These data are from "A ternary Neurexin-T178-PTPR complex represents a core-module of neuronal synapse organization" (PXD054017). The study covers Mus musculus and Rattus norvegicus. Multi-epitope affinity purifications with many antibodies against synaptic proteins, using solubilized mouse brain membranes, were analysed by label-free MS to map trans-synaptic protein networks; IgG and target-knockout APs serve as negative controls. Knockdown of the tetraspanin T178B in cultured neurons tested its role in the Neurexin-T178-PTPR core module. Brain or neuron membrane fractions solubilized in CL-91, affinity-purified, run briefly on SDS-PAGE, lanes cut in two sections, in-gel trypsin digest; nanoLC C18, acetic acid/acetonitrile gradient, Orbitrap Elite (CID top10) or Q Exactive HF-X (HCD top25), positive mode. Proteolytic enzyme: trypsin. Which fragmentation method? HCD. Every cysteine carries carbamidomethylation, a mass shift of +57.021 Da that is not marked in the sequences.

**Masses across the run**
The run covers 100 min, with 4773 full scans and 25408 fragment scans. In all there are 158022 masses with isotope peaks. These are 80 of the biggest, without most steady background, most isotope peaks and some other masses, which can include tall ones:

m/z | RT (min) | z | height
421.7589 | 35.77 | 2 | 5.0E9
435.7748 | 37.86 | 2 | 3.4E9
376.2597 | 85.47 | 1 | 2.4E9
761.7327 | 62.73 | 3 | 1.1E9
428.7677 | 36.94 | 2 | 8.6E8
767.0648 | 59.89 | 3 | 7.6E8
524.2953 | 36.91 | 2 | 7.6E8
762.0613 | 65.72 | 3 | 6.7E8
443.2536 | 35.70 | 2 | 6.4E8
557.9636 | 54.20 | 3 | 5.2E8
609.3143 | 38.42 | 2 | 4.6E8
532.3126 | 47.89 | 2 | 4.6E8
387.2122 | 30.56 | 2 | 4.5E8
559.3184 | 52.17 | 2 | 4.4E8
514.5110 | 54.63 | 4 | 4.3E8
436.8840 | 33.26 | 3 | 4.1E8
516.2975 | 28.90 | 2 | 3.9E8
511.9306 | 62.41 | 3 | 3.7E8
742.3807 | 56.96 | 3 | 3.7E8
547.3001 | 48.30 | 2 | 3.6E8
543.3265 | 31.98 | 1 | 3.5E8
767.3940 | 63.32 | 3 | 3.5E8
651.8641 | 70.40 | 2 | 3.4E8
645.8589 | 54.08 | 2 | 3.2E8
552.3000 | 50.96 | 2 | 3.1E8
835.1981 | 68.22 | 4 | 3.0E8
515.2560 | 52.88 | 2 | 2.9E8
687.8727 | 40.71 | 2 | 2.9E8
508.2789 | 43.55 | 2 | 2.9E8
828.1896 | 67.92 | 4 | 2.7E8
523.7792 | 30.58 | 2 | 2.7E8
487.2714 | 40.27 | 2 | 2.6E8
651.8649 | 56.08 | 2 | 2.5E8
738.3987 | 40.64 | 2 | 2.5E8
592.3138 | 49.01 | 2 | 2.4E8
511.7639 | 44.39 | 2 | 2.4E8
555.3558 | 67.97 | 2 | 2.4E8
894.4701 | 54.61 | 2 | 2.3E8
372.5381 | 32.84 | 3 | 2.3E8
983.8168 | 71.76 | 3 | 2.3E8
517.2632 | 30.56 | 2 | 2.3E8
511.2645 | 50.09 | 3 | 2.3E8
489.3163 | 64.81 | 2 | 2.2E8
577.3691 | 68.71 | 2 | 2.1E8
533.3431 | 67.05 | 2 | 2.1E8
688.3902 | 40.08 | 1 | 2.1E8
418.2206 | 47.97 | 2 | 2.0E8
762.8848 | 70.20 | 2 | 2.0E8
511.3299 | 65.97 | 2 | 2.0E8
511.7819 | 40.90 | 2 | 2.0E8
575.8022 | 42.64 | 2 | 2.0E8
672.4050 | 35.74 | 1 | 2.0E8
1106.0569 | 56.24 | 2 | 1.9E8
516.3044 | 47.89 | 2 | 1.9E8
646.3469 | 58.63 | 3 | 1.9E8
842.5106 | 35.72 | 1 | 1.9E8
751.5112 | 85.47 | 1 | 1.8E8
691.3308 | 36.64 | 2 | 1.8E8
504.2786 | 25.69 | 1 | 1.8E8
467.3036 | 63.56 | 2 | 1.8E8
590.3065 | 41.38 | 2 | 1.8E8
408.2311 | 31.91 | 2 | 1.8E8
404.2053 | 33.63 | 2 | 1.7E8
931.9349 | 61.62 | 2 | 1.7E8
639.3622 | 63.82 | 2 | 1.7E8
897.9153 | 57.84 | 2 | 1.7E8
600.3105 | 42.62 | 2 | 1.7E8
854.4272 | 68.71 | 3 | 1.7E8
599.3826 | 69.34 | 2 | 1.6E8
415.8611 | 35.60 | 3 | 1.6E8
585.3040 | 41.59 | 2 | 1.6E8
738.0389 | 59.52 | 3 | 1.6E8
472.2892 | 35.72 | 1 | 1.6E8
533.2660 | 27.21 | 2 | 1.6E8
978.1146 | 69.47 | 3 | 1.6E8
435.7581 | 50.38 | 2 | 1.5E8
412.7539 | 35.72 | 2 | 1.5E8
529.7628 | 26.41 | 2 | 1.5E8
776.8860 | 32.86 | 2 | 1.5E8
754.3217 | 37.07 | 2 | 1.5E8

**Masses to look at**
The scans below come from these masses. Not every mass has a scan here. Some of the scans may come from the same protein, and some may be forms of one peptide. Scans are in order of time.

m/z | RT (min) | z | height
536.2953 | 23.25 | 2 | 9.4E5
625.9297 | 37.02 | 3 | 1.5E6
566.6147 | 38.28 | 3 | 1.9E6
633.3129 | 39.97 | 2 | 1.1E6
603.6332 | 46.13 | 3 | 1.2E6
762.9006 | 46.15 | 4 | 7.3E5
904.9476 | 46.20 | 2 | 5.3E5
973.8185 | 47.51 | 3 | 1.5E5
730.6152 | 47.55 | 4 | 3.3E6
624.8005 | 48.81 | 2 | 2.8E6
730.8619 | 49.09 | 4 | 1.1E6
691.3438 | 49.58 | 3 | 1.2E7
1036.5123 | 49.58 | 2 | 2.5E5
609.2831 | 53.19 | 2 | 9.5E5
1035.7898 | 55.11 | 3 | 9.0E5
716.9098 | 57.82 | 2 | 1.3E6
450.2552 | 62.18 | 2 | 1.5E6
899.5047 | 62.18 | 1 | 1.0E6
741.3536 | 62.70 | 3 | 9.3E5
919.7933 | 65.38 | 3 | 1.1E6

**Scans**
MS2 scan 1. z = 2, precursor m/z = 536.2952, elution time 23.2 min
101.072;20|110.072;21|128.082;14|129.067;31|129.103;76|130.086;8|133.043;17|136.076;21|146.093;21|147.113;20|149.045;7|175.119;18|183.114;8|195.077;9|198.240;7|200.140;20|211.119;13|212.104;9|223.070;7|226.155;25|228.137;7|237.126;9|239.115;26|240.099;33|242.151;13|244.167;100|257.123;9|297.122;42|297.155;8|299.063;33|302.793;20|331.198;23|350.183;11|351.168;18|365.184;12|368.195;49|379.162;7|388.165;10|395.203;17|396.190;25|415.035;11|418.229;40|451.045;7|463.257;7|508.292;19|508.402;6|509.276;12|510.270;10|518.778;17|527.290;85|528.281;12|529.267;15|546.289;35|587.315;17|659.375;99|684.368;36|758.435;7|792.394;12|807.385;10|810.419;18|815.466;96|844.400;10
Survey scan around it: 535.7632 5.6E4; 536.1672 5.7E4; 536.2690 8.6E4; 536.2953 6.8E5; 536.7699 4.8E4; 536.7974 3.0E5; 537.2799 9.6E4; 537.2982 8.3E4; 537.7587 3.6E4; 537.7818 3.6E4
Peak identities: 101.072 is a1; 129.103 is y1-18; 130.086 is y1-17; 147.113 is y1; 226.155 is y2-18; 239.115 is b2-18; 240.099 is b2-17; 242.151 is int LQ; 244.167 is y2; 257.123 is b2; 297.122 is b3-17; 331.198 is y3; 395.203 is b4-18; 396.190 is b4-17; 418.229 is y4; 463.257 is y9-18^2; 508.292 is b5-18; 509.276 is b5-17; 527.290 is prec-18^2; 528.281 is y5-18; 529.267 is y5-17; 546.289 is y5; 659.375 is y6; 758.435 is y7; 810.419 is b8-18; 815.466 is y8
Candidates, best first:
  QQGVLQSSPK - almost certain

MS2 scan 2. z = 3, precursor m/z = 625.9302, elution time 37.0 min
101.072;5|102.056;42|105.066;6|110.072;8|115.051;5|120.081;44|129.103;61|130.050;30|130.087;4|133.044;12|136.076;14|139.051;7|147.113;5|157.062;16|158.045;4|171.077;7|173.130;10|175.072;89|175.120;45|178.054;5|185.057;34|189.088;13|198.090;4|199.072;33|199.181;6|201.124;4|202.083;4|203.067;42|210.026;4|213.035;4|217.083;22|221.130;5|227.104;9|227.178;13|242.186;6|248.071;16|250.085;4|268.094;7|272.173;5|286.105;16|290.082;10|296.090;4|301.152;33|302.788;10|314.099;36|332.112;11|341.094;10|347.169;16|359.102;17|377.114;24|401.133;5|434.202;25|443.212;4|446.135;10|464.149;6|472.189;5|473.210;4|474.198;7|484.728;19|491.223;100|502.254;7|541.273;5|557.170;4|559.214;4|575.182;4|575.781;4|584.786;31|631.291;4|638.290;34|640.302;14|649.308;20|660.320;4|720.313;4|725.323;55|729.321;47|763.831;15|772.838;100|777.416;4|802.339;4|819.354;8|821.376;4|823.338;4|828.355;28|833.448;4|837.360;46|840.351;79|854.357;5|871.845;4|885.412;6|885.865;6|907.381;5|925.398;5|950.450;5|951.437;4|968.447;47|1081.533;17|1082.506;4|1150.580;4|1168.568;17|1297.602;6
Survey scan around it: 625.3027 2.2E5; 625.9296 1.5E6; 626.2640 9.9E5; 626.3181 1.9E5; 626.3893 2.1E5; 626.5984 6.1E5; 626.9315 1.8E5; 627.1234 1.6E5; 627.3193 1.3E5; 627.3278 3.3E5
Peak identities: 102.056 is immonium E; 120.081 is immonium F; 133.044 is immonium C(cam); 173.130 is int SL-28; 175.072 is a2; 175.120 is y1; 185.057 is b2-18; 189.088 is int SE-28; 199.072 is int SE-18; 201.124 is int SL; 202.083 is int GSG; 203.067 is b2; 217.083 is int SE; 242.186 is int LK; 248.071 is int SC; 290.082 is int CE; 314.099 is b3-18; 332.112 is b3; 347.169 is y3; 359.102 is int ESC-18; 377.114 is int ESC; 401.133 is b4-18; 434.202 is y4; 464.149 is int SESC; 473.210 is y5-18; 474.198 is y5-17; 484.728 is y9^2; 491.223 is y5; 541.273 is y10^2; 575.781 is y11-18^2; 584.786 is y11^2; 638.290 is y6; 640.302 is y12-18^2; 649.308 is y12^2; 720.313 is y13-18^2; 725.323 is y7; 729.321 is y13^2; 763.831 is y14-18^2; 772.838 is y14^2; 828.355 is y15-18^2; 837.360 is y15^2; 840.351 is y8; 968.447 is y9; 1081.533 is y10; 1168.568 is y11; 1297.602 is y12
Candidates, best first:
  DSESCESLKDSFGSGDR - almost certain

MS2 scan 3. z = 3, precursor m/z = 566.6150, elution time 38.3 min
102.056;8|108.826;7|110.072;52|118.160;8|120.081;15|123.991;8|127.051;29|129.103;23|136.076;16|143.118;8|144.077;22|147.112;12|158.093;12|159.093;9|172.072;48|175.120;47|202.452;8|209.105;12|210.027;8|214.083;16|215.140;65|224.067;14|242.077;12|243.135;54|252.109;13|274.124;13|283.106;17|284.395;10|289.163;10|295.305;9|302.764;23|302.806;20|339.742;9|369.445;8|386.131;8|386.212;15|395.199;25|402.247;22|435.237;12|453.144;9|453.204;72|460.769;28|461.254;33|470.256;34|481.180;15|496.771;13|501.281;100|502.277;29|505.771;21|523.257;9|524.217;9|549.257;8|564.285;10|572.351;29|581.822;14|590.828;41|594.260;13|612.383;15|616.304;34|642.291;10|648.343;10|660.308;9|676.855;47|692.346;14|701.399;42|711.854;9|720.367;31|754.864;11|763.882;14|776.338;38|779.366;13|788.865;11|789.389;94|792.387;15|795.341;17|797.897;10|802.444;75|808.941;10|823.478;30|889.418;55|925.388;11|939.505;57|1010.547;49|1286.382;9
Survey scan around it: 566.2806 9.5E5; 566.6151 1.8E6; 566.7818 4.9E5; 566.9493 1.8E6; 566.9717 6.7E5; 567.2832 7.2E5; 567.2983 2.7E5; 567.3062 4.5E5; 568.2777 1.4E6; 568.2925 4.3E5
Peak identities: 102.056 is immonium E; 110.072 is immonium H; 144.077 is a2; 158.093 is y1-17; 172.072 is b2; 175.120 is y1; 242.077 is b3-17; 289.163 is y2; 386.131 is b5-17; 402.247 is y3; 461.254 is y8-18^2; 470.256 is y8^2; 496.771 is y9-18^2; 505.771 is y9^2; 572.351 is y5; 581.822 is y11-18^2; 590.828 is y11^2; 648.343 is y12^2; 676.855 is y13^2; 701.399 is y6; 711.854 is y14-17^2; 720.367 is y14^2; 763.882 is y15^2; 792.387 is y16^2; 802.444 is y7; 939.505 is y8; 1010.547 is y9
Candidates, best first:
  NGSSGDGIAHTEGILNR - almost certain
Likely also present: LELCDPTQR (2+), giving 243.135 is b2; 501.281 is y4; 616.304 is y5; 776.338 is y6; 889.418 is y7

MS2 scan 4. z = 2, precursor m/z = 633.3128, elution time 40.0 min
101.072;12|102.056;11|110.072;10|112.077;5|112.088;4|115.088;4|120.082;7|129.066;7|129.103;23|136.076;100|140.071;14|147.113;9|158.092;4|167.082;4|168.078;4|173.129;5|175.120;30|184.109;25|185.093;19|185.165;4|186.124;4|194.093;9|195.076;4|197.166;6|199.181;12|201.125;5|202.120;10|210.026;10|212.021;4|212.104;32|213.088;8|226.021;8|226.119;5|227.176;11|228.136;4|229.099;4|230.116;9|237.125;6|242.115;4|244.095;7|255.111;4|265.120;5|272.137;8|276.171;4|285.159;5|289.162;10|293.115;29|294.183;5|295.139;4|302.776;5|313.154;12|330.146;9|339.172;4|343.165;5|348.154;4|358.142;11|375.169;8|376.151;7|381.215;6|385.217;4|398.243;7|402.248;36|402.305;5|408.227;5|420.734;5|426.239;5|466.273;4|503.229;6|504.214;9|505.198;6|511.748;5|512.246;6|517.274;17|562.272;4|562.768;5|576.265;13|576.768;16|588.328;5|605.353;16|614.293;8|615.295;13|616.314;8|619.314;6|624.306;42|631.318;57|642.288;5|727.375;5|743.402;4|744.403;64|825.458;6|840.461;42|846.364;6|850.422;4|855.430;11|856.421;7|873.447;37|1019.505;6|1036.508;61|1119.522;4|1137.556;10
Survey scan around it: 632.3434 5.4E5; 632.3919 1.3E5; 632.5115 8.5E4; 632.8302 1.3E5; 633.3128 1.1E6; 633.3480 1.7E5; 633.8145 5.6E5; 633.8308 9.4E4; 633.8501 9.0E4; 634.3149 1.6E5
Peak identities: 101.072 is a1; 102.056 is immonium E; 112.088 is immonium R-17; 136.076 is immonium Y; 158.092 is y1-17; 175.120 is y1; 202.120 is a2; 212.104 is b2-18; 213.088 is b2-17; 228.136 is int LN; 230.116 is b2; 237.125 is int TY-28; 265.120 is int TY; 272.137 is y2-17; 289.162 is y2; 293.115 is int YE; 343.165 is int LND; 375.169 is b3-18; 376.151 is b3-17; 385.217 is y3-17; 402.248 is y3; 504.214 is b4-18; 505.198 is b4-17; 517.274 is y4; 614.293 is y5-17; 624.306 is prec-18^2; 631.318 is y5; 727.375 is y6-17; 744.403 is y6; 846.364 is b7-18; 855.430 is y7-18; 856.421 is y7-17; 873.447 is y7; 1036.508 is y8; 1137.556 is y9
Candidates, best first:
  QTYELNDLNR - almost certain

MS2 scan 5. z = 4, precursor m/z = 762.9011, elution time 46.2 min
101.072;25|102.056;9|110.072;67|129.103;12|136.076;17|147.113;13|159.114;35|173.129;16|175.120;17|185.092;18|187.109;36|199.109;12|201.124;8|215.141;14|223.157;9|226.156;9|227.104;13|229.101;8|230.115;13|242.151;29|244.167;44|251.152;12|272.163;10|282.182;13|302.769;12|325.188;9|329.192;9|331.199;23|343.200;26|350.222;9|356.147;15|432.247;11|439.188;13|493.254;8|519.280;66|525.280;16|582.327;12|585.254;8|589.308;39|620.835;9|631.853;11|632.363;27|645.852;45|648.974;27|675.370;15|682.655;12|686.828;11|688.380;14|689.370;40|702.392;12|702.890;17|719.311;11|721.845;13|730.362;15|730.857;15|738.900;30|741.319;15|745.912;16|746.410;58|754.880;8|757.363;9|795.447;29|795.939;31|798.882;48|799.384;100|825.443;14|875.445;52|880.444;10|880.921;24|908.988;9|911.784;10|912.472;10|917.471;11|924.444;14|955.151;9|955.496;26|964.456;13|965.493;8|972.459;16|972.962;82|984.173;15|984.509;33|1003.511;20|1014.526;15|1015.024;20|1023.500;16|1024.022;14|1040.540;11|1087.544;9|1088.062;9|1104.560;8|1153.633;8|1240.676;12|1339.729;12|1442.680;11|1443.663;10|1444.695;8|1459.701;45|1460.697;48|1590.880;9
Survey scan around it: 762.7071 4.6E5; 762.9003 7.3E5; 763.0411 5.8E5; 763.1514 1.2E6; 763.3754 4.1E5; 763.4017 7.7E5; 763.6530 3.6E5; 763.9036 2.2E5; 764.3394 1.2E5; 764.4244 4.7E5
Peak identities: 101.072 is immonium Q; 102.056 is immonium E; 110.072 is immonium H; 129.103 is y1-18; 147.113 is y1; 159.114 is a2; 187.109 is b2; 226.156 is y2-18; 244.167 is y2; 282.182 is b3-18; 331.199 is y3; 350.222 is int LVH; 356.147 is int PEE; 432.247 is y4; 493.254 is y9-18^2; 519.280 is y5; 585.254 is int PEETQ; 620.835 is b12^2; 632.363 is y6; 721.845 is y13-17^2; 730.362 is y13^2; 738.900 is b14^2; 746.410 is y7; 795.447 is b15^2; 875.445 is y8; 1003.511 is y9; 1014.526 is b19-18^2; 1015.024 is b19-17^2; 1104.560 is y10; 1240.676 is b12; 1339.729 is b13; 1442.680 is y13-17; 1459.701 is y13; 1460.697 is y13+i
Candidates, best first:
  VSIQSRPGSSQLVHIPEETQENISTSPK - almost certain

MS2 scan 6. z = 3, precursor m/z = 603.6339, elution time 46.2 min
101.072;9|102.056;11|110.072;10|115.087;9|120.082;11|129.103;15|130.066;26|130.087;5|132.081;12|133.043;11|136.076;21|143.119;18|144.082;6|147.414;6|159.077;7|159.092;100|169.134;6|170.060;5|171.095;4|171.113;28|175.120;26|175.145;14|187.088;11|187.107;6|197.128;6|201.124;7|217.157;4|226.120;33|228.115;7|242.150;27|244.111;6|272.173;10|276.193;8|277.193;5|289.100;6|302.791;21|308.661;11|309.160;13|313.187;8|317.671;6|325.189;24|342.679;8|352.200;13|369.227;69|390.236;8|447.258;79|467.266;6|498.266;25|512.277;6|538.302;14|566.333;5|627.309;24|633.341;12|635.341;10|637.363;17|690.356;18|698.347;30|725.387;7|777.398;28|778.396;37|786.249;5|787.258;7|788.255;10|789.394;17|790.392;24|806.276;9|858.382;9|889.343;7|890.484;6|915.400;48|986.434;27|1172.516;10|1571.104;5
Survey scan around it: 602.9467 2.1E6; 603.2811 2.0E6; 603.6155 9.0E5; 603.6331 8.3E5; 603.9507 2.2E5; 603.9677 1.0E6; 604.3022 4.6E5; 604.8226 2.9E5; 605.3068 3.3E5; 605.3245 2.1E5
Peak identities: 101.072 is immonium Q; 102.056 is immonium E; 133.043 is immonium C(cam); 143.119 is a2; 159.092 is immonium W; 171.113 is b2; 175.120 is y1; 226.120 is int PQ; 242.150 is b3; 272.173 is y2; 313.187 is b4; 325.189 is int PQV; 352.200 is y3-17; 369.227 is y3; 498.266 is y4; 538.302 is b6; 627.309 is y5; 637.363 is b7; 698.347 is y6; 858.382 is y7; 915.400 is y8; 986.434 is y9; 1172.516 is y10
Candidates, best first:
  VAAAPQVWAGCAEEPPR - almost certain

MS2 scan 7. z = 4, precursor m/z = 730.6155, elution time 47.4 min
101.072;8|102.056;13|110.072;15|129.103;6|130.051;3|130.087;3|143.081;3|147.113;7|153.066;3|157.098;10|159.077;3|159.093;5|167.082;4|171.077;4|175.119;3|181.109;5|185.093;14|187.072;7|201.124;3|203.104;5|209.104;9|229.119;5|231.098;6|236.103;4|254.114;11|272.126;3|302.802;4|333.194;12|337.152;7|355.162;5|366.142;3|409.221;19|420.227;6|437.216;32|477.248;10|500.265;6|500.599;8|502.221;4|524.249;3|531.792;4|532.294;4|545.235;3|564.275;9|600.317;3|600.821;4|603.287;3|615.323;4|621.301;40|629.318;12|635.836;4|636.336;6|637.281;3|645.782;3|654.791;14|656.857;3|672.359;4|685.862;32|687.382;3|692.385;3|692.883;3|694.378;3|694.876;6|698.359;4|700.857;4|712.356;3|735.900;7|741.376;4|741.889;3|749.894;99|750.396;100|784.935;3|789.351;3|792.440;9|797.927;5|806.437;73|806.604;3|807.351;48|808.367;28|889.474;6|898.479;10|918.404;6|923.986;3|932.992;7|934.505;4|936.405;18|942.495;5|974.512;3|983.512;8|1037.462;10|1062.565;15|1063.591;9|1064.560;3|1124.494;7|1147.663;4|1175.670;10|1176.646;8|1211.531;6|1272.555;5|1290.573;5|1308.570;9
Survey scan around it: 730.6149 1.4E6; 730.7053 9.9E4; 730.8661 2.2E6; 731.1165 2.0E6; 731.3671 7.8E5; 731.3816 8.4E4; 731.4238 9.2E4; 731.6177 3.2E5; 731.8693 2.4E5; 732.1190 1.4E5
Peak identities: 101.072 is immonium Q; 102.056 is immonium E; 110.072 is immonium H; 129.103 is y1-18; 130.087 is y1-17; 147.113 is y1; 157.098 is int PS-28; 159.077 is int EG-28; 159.093 is immonium W; 167.082 is int PS-18; 181.109 is int AH-28; 185.093 is int PS; 187.072 is int EG; 201.124 is a2; 203.104 is int TE-28; 209.104 is int AH; 229.119 is b2; 231.098 is int TE; 254.114 is int PSS-18; 272.126 is int PSS; 333.194 is y2; 409.221 is a4; 420.227 is y3; 437.216 is b4; 477.248 is y4; 500.265 is b13^3; 500.599 is b13^3+i; 524.249 is b9^2; 564.275 is y5; 603.287 is y6-18; 621.301 is y6; 629.318 is b11^2; 645.782 is y13-18^2; 654.791 is y13^2; 685.862 is b12^2; 741.376 is b13-17^2; 749.894 is b13^2; 750.396 is b13^2+i; 789.351 is y8-18; 797.927 is b14-17^2; 806.437 is b14^2; 807.351 is y8; 889.474 is b16-18^2; 898.479 is b16^2; 918.404 is y9-18; 932.992 is b17-18^2; 936.405 is y9; 983.512 is b18-18^2; 1037.462 is y10; 1124.494 is y11; 1211.531 is y12; 1290.573 is y13-18; 1308.570 is y13
Candidates, best first:
  VEAHPENNRPIIQIPSSTEGEGSGSWK - almost certain

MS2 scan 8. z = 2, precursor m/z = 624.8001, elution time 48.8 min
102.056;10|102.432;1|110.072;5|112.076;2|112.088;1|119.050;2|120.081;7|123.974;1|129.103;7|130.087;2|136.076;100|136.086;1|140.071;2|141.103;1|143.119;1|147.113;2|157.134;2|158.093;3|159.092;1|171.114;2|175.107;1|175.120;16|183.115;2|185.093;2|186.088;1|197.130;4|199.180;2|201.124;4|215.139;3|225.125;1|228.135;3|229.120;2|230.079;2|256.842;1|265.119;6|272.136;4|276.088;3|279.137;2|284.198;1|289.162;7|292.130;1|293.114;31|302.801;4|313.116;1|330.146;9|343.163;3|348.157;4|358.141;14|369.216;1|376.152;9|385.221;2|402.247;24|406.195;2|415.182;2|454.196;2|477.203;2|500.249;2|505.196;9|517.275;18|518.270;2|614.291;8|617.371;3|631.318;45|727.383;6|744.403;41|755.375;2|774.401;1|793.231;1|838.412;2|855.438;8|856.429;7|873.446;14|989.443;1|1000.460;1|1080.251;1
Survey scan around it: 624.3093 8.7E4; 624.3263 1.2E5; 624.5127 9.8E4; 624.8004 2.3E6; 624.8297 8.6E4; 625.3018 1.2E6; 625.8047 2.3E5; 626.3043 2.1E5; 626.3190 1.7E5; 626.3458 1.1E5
Relative to scan 4, the neutral mass is about 17.03 Da lighter. The peaks in common include scan 4's y1, y2, y3, y4, y5, y6 and y7.
Peak identities: 102.056 is immonium E; 112.088 is immonium R-17; 136.076 is immonium Y; 158.093 is y1-17; 175.120 is y1; 185.093 is a2; 201.124 is int DL-28; 228.135 is int LN; 229.120 is int DL; 230.079 is int ND; 265.119 is int TY; 272.136 is y2-17; 289.162 is y2; 293.114 is int YE; 343.163 is int LND; 348.157 is a3; 358.141 is b3-18; 376.152 is b3; 385.221 is y3-17; 402.247 is y3; 477.203 is a4; 500.249 is y4-17; 505.196 is b4; 517.275 is y4; 614.291 is y5-17; 631.318 is y5; 727.383 is y6-17; 744.403 is y6; 855.438 is y7-18; 873.446 is y7
Candidates, best first:
  [Gln->pyro-Glu]-QTYELNDLNR - almost certain

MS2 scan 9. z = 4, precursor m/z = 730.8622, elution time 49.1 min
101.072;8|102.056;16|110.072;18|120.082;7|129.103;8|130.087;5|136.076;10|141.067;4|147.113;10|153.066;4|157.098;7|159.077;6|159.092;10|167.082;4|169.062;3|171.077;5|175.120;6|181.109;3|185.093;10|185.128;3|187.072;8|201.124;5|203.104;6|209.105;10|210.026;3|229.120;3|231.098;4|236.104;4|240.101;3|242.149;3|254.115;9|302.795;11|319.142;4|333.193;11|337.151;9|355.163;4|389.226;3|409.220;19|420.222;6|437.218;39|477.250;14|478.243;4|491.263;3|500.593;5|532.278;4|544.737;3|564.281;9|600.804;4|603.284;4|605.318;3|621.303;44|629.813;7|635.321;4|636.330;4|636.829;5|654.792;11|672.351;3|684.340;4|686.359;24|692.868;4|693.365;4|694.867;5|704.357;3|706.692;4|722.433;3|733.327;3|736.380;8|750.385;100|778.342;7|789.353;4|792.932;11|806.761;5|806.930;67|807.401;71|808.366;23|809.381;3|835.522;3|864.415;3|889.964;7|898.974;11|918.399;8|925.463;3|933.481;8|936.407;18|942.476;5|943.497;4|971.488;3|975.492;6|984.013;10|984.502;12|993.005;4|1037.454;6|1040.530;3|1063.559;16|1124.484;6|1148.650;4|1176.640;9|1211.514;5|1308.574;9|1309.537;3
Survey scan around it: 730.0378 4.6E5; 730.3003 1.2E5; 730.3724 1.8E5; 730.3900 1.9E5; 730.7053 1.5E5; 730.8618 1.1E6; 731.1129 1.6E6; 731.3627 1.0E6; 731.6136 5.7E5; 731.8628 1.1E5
Compared with scan 7, this peptide measures about 0.99 Da heavier. The peaks in common include that scan's y5, y6, y9, y10, y11, y12, y13 and y13^2. Shifted by that mass, divided by the ion's charge: that scan's b11^2 to 629.813, b12^2 to 686.359, b13^2 to 750.385, b13^3 to 500.593, b14^2 to 806.930.
Peak identities: 101.072 is immonium Q; 102.056 is immonium E; 110.072 is immonium H; 129.103 is y1-18; 130.087 is y1-17; 147.113 is y1; 157.098 is int PS-28; 159.077 is int EG-28; 159.092 is immonium W; 167.082 is int PS-18; 169.062 is int EG-18; 181.109 is int AH-28; 185.093 is int PS; 187.072 is int EG; 201.124 is a2; 203.104 is int TE-28; 209.105 is int AH; 229.120 is b2; 231.098 is int TE; 242.149 is int IQ; 333.193 is y2; 409.220 is a4; 420.222 is y3; 437.218 is b4; 477.250 is y4; 500.593 is b13^3; 564.281 is y5; 603.284 is y6-18; 621.303 is y6; 629.813 is b11^2; 654.792 is y13^2; 686.359 is b12^2; 733.327 is y7-17; 750.385 is b13^2; 778.342 is b7; 789.353 is y8-18; 806.930 is b14^2; 889.964 is b16-18^2; 898.974 is b16^2; 918.399 is y9-18; 933.481 is b17-18^2; 936.407 is y9; 942.476 is b17^2; 984.013 is b18-18^2; 984.502 is b18-17^2; 993.005 is b18^2; 1037.454 is y10; 1124.484 is y11; 1211.514 is y12; 1308.574 is y13
Candidates, best first:
  VEAHPEN[Deamidated]NRPIIQIPSSTEGEGSGSWK - highly likely
  VEAHPENN[Deamidated]RPIIQIPSSTEGEGSGSWK - less likely
Same sequence; the site is what is uncertain.

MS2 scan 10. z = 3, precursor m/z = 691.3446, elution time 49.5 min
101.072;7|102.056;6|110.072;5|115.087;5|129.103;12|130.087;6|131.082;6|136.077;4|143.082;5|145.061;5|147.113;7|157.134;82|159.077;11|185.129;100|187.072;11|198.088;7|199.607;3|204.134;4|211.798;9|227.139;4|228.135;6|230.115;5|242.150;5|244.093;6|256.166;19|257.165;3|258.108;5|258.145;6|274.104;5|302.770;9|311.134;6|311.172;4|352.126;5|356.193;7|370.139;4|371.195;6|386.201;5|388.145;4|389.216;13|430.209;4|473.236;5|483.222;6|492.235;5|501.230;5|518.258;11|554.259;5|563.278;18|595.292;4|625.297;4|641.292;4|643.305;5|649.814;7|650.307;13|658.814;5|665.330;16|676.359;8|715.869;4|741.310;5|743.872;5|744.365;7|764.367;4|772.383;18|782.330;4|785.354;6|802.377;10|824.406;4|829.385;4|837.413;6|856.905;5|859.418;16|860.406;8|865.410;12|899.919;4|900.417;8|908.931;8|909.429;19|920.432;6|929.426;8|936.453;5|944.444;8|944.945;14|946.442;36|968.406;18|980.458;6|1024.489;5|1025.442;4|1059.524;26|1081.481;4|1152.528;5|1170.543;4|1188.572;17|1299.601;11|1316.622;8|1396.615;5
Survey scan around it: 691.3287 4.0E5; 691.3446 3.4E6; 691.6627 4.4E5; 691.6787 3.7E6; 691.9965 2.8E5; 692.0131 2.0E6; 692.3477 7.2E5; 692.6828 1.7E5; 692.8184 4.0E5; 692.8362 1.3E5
Peak identities: 101.072 is immonium Q; 102.056 is immonium E; 110.072 is immonium H; 115.087 is int AA-28; 129.103 is y1-18; 130.087 is y1-17; 131.082 is int AS-28; 143.082 is int AA; 145.061 is int SG; 147.113 is y1; 157.134 is a2; 159.077 is int AS; 185.129 is b2; 187.072 is int GE; 228.135 is int GGL; 230.115 is int AAS; 242.150 is int LQ; 244.093 is int EN; 256.166 is b3; 258.108 is int QE; 258.145 is y2-17; 274.104 is int SGE; 356.193 is int GGLQ; 371.195 is int LQE; 389.216 is y3; 430.209 is y7^2; 501.230 is y4-17; 518.258 is y4; 625.297 is b8-18; 643.305 is b8; 649.814 is y11-18^2; 650.307 is y11-17^2; 658.814 is y11^2; 665.330 is y5; 743.872 is y13^2; 772.383 is y14^2; 785.354 is y6-17; 802.377 is y6; 856.905 is y16-17^2; 859.418 is y7; 865.410 is y16^2; 899.919 is y17-18^2; 900.417 is y17-17^2; 908.931 is y17^2; 929.426 is y8-17; 944.444 is y18^2; 944.945 is y18^2+i; 946.442 is y8; 1059.524 is y9; 1170.543 is y10-18; 1188.572 is y10; 1299.601 is y11-17; 1316.622 is y11
Candidates, best first:
  LAASGEGGLQELSGHFENQK - almost certain

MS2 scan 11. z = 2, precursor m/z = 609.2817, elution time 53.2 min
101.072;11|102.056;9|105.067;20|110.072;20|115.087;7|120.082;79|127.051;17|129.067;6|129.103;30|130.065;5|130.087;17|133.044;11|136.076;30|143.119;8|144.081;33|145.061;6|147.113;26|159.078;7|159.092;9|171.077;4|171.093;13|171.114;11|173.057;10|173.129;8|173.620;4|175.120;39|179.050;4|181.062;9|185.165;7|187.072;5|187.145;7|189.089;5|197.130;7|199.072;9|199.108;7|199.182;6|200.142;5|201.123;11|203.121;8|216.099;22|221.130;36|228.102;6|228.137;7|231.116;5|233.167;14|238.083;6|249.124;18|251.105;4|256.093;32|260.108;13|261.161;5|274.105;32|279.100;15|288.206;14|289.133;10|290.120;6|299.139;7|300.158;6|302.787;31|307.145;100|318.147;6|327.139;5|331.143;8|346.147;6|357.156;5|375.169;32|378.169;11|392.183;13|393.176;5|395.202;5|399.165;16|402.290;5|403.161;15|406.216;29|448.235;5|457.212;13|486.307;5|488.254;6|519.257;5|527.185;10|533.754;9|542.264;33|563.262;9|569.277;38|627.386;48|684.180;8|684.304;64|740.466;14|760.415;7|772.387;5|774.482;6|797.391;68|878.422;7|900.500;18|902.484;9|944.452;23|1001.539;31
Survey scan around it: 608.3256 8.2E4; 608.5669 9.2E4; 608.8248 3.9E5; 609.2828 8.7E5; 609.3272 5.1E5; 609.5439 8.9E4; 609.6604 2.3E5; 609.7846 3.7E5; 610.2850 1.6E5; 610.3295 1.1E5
Peak identities: 120.082 is immonium F; 129.103 is y1-18; 130.087 is y1-17; 133.044 is immonium C(cam); 136.076 is immonium Y; 145.061 is a2; 147.113 is y1; 173.057 is b2; 256.093 is b3-18; 274.105 is b3; 289.133 is y2-18; 290.120 is y2-17; 307.145 is y2; 378.169 is int DYV; 392.183 is int IDY; 403.161 is b4-18; 406.216 is y3; 569.277 is y4; 684.304 is y5; 797.391 is y6; 944.452 is y7
Candidates, best first:
  GDTFIDYVCK - almost certain

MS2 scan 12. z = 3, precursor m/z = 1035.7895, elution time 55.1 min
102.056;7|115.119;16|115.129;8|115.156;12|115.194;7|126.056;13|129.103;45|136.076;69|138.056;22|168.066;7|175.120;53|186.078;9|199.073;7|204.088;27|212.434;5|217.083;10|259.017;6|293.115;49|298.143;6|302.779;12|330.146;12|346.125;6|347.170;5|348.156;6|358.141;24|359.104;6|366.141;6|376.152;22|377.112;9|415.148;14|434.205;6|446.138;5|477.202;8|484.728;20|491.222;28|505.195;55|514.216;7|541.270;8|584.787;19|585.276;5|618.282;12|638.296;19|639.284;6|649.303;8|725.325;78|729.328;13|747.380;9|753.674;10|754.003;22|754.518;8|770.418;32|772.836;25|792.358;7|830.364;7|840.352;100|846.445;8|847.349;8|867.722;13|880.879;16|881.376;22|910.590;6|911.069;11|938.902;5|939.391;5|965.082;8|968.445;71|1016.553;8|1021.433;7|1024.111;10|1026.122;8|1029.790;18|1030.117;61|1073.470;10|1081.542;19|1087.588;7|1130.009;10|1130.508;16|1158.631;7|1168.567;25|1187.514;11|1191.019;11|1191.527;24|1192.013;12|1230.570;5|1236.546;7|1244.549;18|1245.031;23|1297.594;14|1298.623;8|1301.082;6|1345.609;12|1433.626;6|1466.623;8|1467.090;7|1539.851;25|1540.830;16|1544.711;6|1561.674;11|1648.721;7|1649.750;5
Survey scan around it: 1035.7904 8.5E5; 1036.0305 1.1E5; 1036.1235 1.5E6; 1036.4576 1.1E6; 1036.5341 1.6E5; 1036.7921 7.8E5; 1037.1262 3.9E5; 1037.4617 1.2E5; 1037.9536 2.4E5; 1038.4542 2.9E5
Against scan 8, the neutral mass is about 1856.76 Da heavier. Recurring here: scan 8's b3, b4 and y1.
Peak identities: 102.056 is immonium E; 136.076 is immonium Y; 175.120 is y1; 199.073 is int SE-18; 217.083 is int SE; 293.115 is int YE; 330.146 is y3-17; 347.170 is y3; 348.156 is a3; 358.141 is b3-18; 359.104 is int ESC-18; 376.152 is b3; 377.112 is int ESC; 434.205 is y4; 477.202 is a4; 484.728 is y9^2; 491.222 is y5; 505.195 is b4; 541.270 is y10^2; 584.787 is y11^2; 618.282 is b5; 638.296 is y6; 649.303 is y12^2; 725.325 is y7; 729.328 is y13^2; 772.836 is y14^2; 840.352 is y8; 847.349 is b7; 880.879 is y16^2; 881.376 is y16^2+i; 968.445 is y9; 1029.790 is prec-18^3; 1030.117 is prec-17^3; 1073.470 is y19^2; 1081.542 is y10; 1130.009 is y20^2; 1130.508 is y20^2+i; 1168.567 is y11; 1187.514 is y21^2; 1191.019 is b20^2; 1191.527 is b20^2+i; 1230.570 is b10; 1244.549 is y22^2; 1297.594 is y12; 1301.082 is y23^2; 1345.609 is b11; 1561.674 is b13; 1648.721 is b14
Candidates, best first:
  [Gln->pyro-Glu]-QTYELNDLNRDSESCESLKDSFGSGDR - almost certain

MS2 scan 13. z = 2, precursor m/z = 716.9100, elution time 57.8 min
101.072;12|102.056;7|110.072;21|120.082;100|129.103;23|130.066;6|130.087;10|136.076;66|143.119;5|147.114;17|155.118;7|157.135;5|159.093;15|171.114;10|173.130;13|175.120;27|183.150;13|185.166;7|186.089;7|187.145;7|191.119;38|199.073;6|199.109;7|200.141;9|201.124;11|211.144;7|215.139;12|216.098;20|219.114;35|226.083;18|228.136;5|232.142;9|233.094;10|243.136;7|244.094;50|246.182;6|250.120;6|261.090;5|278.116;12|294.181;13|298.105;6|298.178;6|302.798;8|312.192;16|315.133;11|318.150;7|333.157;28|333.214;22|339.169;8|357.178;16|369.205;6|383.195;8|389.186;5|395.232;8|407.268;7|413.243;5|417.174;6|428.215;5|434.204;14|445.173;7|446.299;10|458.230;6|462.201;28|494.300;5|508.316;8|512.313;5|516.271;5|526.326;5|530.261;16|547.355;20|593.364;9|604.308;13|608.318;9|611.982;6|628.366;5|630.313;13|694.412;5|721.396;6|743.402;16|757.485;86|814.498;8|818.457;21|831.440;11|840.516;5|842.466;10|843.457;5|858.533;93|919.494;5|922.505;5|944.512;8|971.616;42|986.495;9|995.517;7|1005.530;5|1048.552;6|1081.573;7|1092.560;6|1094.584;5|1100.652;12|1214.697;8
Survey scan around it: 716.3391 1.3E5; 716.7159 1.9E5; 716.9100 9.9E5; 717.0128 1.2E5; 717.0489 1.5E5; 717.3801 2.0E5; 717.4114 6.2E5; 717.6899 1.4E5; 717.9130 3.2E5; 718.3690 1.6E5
Peak identities: 102.056 is immonium E; 120.082 is immonium F; 129.103 is y1-18; 130.087 is y1-17; 147.114 is y1; 171.114 is int TP-28; 173.130 is int IS-28; 183.150 is int PI-28; 186.089 is int AN; 187.145 is int IT-28; 191.119 is a2; 199.109 is int TP; 201.124 is int IS; 211.144 is int PI; 215.139 is int IT; 216.098 is int NE-28; 219.114 is b2; 226.083 is int NE-18; 243.136 is int EI; 244.094 is int NE; 246.182 is y2; 294.181 is int ITP-18; 312.192 is int ITP; 315.133 is int ANE; 333.157 is b3; 333.214 is y3; 339.169 is int NEI-18; 357.178 is int NEI; 413.243 is int TPIT; 428.215 is int ANEI; 434.204 is a4; 445.173 is b4-17; 446.299 is y4; 462.201 is b4; 512.313 is int PITIS; 757.485 is y7; 840.516 is y8-18; 858.533 is y8; 971.616 is y9; 1100.652 is y10; 1214.697 is y11
Candidates, best first:
  FANEITPITISVK - almost certain

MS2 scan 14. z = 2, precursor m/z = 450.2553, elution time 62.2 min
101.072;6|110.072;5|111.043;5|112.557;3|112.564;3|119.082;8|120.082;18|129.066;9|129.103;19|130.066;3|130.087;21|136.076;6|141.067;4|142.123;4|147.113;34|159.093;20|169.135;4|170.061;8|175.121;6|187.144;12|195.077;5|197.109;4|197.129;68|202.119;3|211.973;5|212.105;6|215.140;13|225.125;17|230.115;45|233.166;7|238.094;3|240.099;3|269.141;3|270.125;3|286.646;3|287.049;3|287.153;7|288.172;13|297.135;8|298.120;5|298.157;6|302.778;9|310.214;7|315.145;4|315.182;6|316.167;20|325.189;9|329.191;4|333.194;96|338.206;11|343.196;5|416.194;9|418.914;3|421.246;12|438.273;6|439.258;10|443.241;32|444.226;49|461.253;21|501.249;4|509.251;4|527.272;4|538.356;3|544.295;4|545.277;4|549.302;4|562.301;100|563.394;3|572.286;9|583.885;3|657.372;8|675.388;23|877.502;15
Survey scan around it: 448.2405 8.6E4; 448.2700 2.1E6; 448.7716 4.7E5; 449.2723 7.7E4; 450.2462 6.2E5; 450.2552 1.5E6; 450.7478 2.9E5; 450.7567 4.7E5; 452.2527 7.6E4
Peak identities: 101.072 is immonium Q; 129.103 is y1-18; 130.087 is y1-17; 147.113 is y1; 159.093 is immonium W; 187.144 is int LT-28; 197.129 is a2; 202.119 is int TQ-28; 212.105 is int TQ-18; 215.140 is int LT; 225.125 is b2; 230.115 is int TQ; 287.153 is int QW-28; 310.214 is a3; 315.145 is int QW; 315.182 is y2-18; 316.167 is y2-17; 329.191 is y5-18^2; 333.194 is y2; 338.206 is b3; 416.194 is int TQW; 421.246 is b4-18; 439.258 is b4; 443.241 is y3-18; 444.226 is y3-17; 461.253 is y3; 544.295 is y4-18; 545.277 is y4-17; 549.302 is b5-18; 562.301 is y4; 657.372 is y5-18; 675.388 is y5
Candidates, best first:
  [Gln->pyro-Glu]-QLLTQWK - almost certain

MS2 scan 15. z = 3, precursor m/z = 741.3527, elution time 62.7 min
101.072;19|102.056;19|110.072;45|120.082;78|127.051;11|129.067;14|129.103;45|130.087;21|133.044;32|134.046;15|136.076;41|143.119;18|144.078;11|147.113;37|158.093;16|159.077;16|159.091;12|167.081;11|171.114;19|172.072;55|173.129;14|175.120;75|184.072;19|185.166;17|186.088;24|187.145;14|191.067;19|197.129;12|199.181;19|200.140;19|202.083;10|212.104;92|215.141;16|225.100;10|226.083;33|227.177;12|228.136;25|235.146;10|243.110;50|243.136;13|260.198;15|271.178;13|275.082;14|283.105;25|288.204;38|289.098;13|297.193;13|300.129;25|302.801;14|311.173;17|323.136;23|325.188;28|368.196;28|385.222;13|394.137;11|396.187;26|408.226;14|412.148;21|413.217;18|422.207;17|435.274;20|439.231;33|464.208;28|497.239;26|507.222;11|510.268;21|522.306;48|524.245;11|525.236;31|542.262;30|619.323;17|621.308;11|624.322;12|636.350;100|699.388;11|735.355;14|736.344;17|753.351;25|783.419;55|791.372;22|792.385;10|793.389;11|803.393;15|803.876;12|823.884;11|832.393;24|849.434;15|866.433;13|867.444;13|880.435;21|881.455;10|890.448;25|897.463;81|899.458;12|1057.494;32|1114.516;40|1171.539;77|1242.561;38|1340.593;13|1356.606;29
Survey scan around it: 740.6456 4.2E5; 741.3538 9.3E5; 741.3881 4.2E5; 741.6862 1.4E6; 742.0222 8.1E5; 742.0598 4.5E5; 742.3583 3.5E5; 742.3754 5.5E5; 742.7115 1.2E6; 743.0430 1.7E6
Peak identities: 101.072 is int GA-28; 102.056 is immonium E; 120.082 is immonium F; 129.067 is int GA; 133.044 is immonium C(cam); 143.119 is int GL-28; 144.078 is a2; 158.093 is y1-17; 171.114 is int GL; 172.072 is b2; 175.120 is y1; 184.072 is int NS-18; 186.088 is int NA; 200.140 is int NI-28; 202.083 is int NS; 212.104 is int PN; 215.141 is int LE-28; 225.100 is b3-18; 226.083 is b3-17; 228.136 is int NI; 243.110 is b3; 243.136 is int LE; 271.178 is y2-17; 275.082 is int CN; 283.105 is b4-17; 288.204 is y2; 300.129 is b4; 325.188 is int PNI; 385.222 is a5; 396.187 is b5-17; 413.217 is b5; 435.274 is y3; 439.231 is int PNIN; 510.268 is int PNINA; 522.306 is y4; 524.245 is b6-18; 525.236 is b6-17; 542.262 is b6; 619.323 is y5-17; 621.308 is b7-18; 636.350 is y5; 735.355 is y13^2; 753.351 is b8; 783.419 is y6; 832.393 is y15-17^2; 866.433 is b9; 880.435 is y7-17; 897.463 is y7; 1057.494 is y8; 1114.516 is y9; 1171.539 is y10
Candidates, best first:
  NGAGLEPNINAGGCNFNSFLR - almost certain

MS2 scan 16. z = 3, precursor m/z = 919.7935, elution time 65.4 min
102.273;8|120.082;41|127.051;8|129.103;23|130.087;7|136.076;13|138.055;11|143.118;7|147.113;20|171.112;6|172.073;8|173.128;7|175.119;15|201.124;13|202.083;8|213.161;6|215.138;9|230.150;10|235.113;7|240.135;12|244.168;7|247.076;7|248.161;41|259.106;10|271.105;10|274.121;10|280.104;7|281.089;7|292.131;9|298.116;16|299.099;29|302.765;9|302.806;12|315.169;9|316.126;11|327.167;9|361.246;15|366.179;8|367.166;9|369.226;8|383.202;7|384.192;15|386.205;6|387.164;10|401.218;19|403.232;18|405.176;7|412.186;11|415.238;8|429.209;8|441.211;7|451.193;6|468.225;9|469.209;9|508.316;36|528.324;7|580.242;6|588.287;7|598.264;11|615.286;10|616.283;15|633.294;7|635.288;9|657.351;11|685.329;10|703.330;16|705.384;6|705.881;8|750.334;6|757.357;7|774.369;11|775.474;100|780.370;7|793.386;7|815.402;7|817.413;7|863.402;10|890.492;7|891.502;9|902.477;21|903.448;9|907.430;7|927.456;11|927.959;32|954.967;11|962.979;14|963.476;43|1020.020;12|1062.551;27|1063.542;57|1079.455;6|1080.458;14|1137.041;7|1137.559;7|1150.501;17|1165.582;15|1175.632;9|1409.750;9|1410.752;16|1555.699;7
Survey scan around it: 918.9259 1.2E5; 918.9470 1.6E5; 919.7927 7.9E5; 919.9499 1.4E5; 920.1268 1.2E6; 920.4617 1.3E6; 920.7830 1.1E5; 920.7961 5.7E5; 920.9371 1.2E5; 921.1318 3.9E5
Peak identities: 120.082 is immonium F; 129.103 is y1-18; 130.087 is y1-17; 147.113 is y1; 172.073 is b2; 230.150 is y2-18; 248.161 is y2; 259.106 is b3; 274.121 is int GFS-18; 292.131 is int GFS; 298.116 is b4-18; 299.099 is b4-17; 315.169 is int SGLG; 316.126 is b4; 361.246 is y3; 401.218 is a5; 412.186 is b5-17; 415.238 is int PGIF; 429.209 is b5; 468.225 is b6-18; 469.209 is b6-17; 508.316 is y4; 528.324 is int PGIFI; 615.286 is b7-18; 616.283 is b7-17; 633.294 is b7; 705.384 is y13^2; 705.881 is y13^2+i; 775.474 is y7; 815.402 is b9-18; 890.492 is y8; 927.456 is y18^2; 962.979 is y19^2; 1062.551 is y10; 1175.632 is y11; 1409.750 is y13
Candidates, best first:
  GNSGLGFSIAGGTDNPHIGDDPGIFITK - almost certain

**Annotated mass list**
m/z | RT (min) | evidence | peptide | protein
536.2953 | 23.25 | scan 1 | QQGVLQSSPK | Plppr4
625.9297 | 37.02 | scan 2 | DSESCESLKDSFGSGDR | Plppr4
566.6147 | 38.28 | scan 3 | NGSSGDGIAHTEGILNR | Plppr4
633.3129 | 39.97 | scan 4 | QTYELNDLNR | Plppr4
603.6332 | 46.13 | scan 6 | VAAAPQVWAGCAEEPPR | Dbn1
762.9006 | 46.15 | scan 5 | VSIQSRPGSSQLVHIPEETQENISTSPK | Plppr4
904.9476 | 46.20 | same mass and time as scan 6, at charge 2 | VAAAPQVWAGCAEEPPR | Dbn1
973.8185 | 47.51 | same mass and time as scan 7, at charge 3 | VEAHPENNRPIIQIPSSTEGEGSGSWK | Plppr4
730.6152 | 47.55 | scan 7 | VEAHPENNRPIIQIPSSTEGEGSGSWK | Plppr4
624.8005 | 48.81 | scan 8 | [Gln->pyro-Glu]-QTYELNDLNR | Plppr4
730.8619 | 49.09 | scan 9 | VEAHPEN[Deamidated]NRPIIQIPSSTEGEGSGSWK (site uncertain) | Plppr4
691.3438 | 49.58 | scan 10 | LAASGEGGLQELSGHFENQK | Dbn1
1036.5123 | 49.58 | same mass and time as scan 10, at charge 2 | LAASGEGGLQELSGHFENQK | Dbn1
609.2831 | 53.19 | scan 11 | GDTFIDYVCK | Edil3
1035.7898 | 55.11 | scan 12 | [Gln->pyro-Glu]-QTYELNDLNRDSESCESLKDSFGSGDR | Plppr4
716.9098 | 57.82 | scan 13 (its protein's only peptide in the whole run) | FANEITPITISVK | Acat1 (rests on one peptide)
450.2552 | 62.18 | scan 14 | [Gln->pyro-Glu]-QLLTQWK | Plppr4 (or a close relative)
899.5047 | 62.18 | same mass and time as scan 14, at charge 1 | [Gln->pyro-Glu]-QLLTQWK | Plppr4 (or a close relative)
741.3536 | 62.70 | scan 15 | NGAGLEPNINAGGCNFNSFLR | Plppr4
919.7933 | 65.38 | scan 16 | GNSGLGFSIAGGTDNPHIGDDPGIFITK | Dlg2

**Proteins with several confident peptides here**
- Scans 1, 2, 3, 4, 5, 7, 8, 9, 12, 14 and 15: 9 peptides of Phospholipid phosphatase-related protein type 4 (Plppr4, Q7TME0, Mus musculus). These scans cover residues 154-174, 363-379, 447-453, 524-551, 587-596, 625-651 and 662-688 of its 766 residues. 1 of the peptides could also come from a close relative.
- Scans 6 and 10: 2 peptides of Drebrin (Dbn1, Q07266, Rattus norvegicus). These scans cover residues 43-62 and 441-457 of its 707 residues.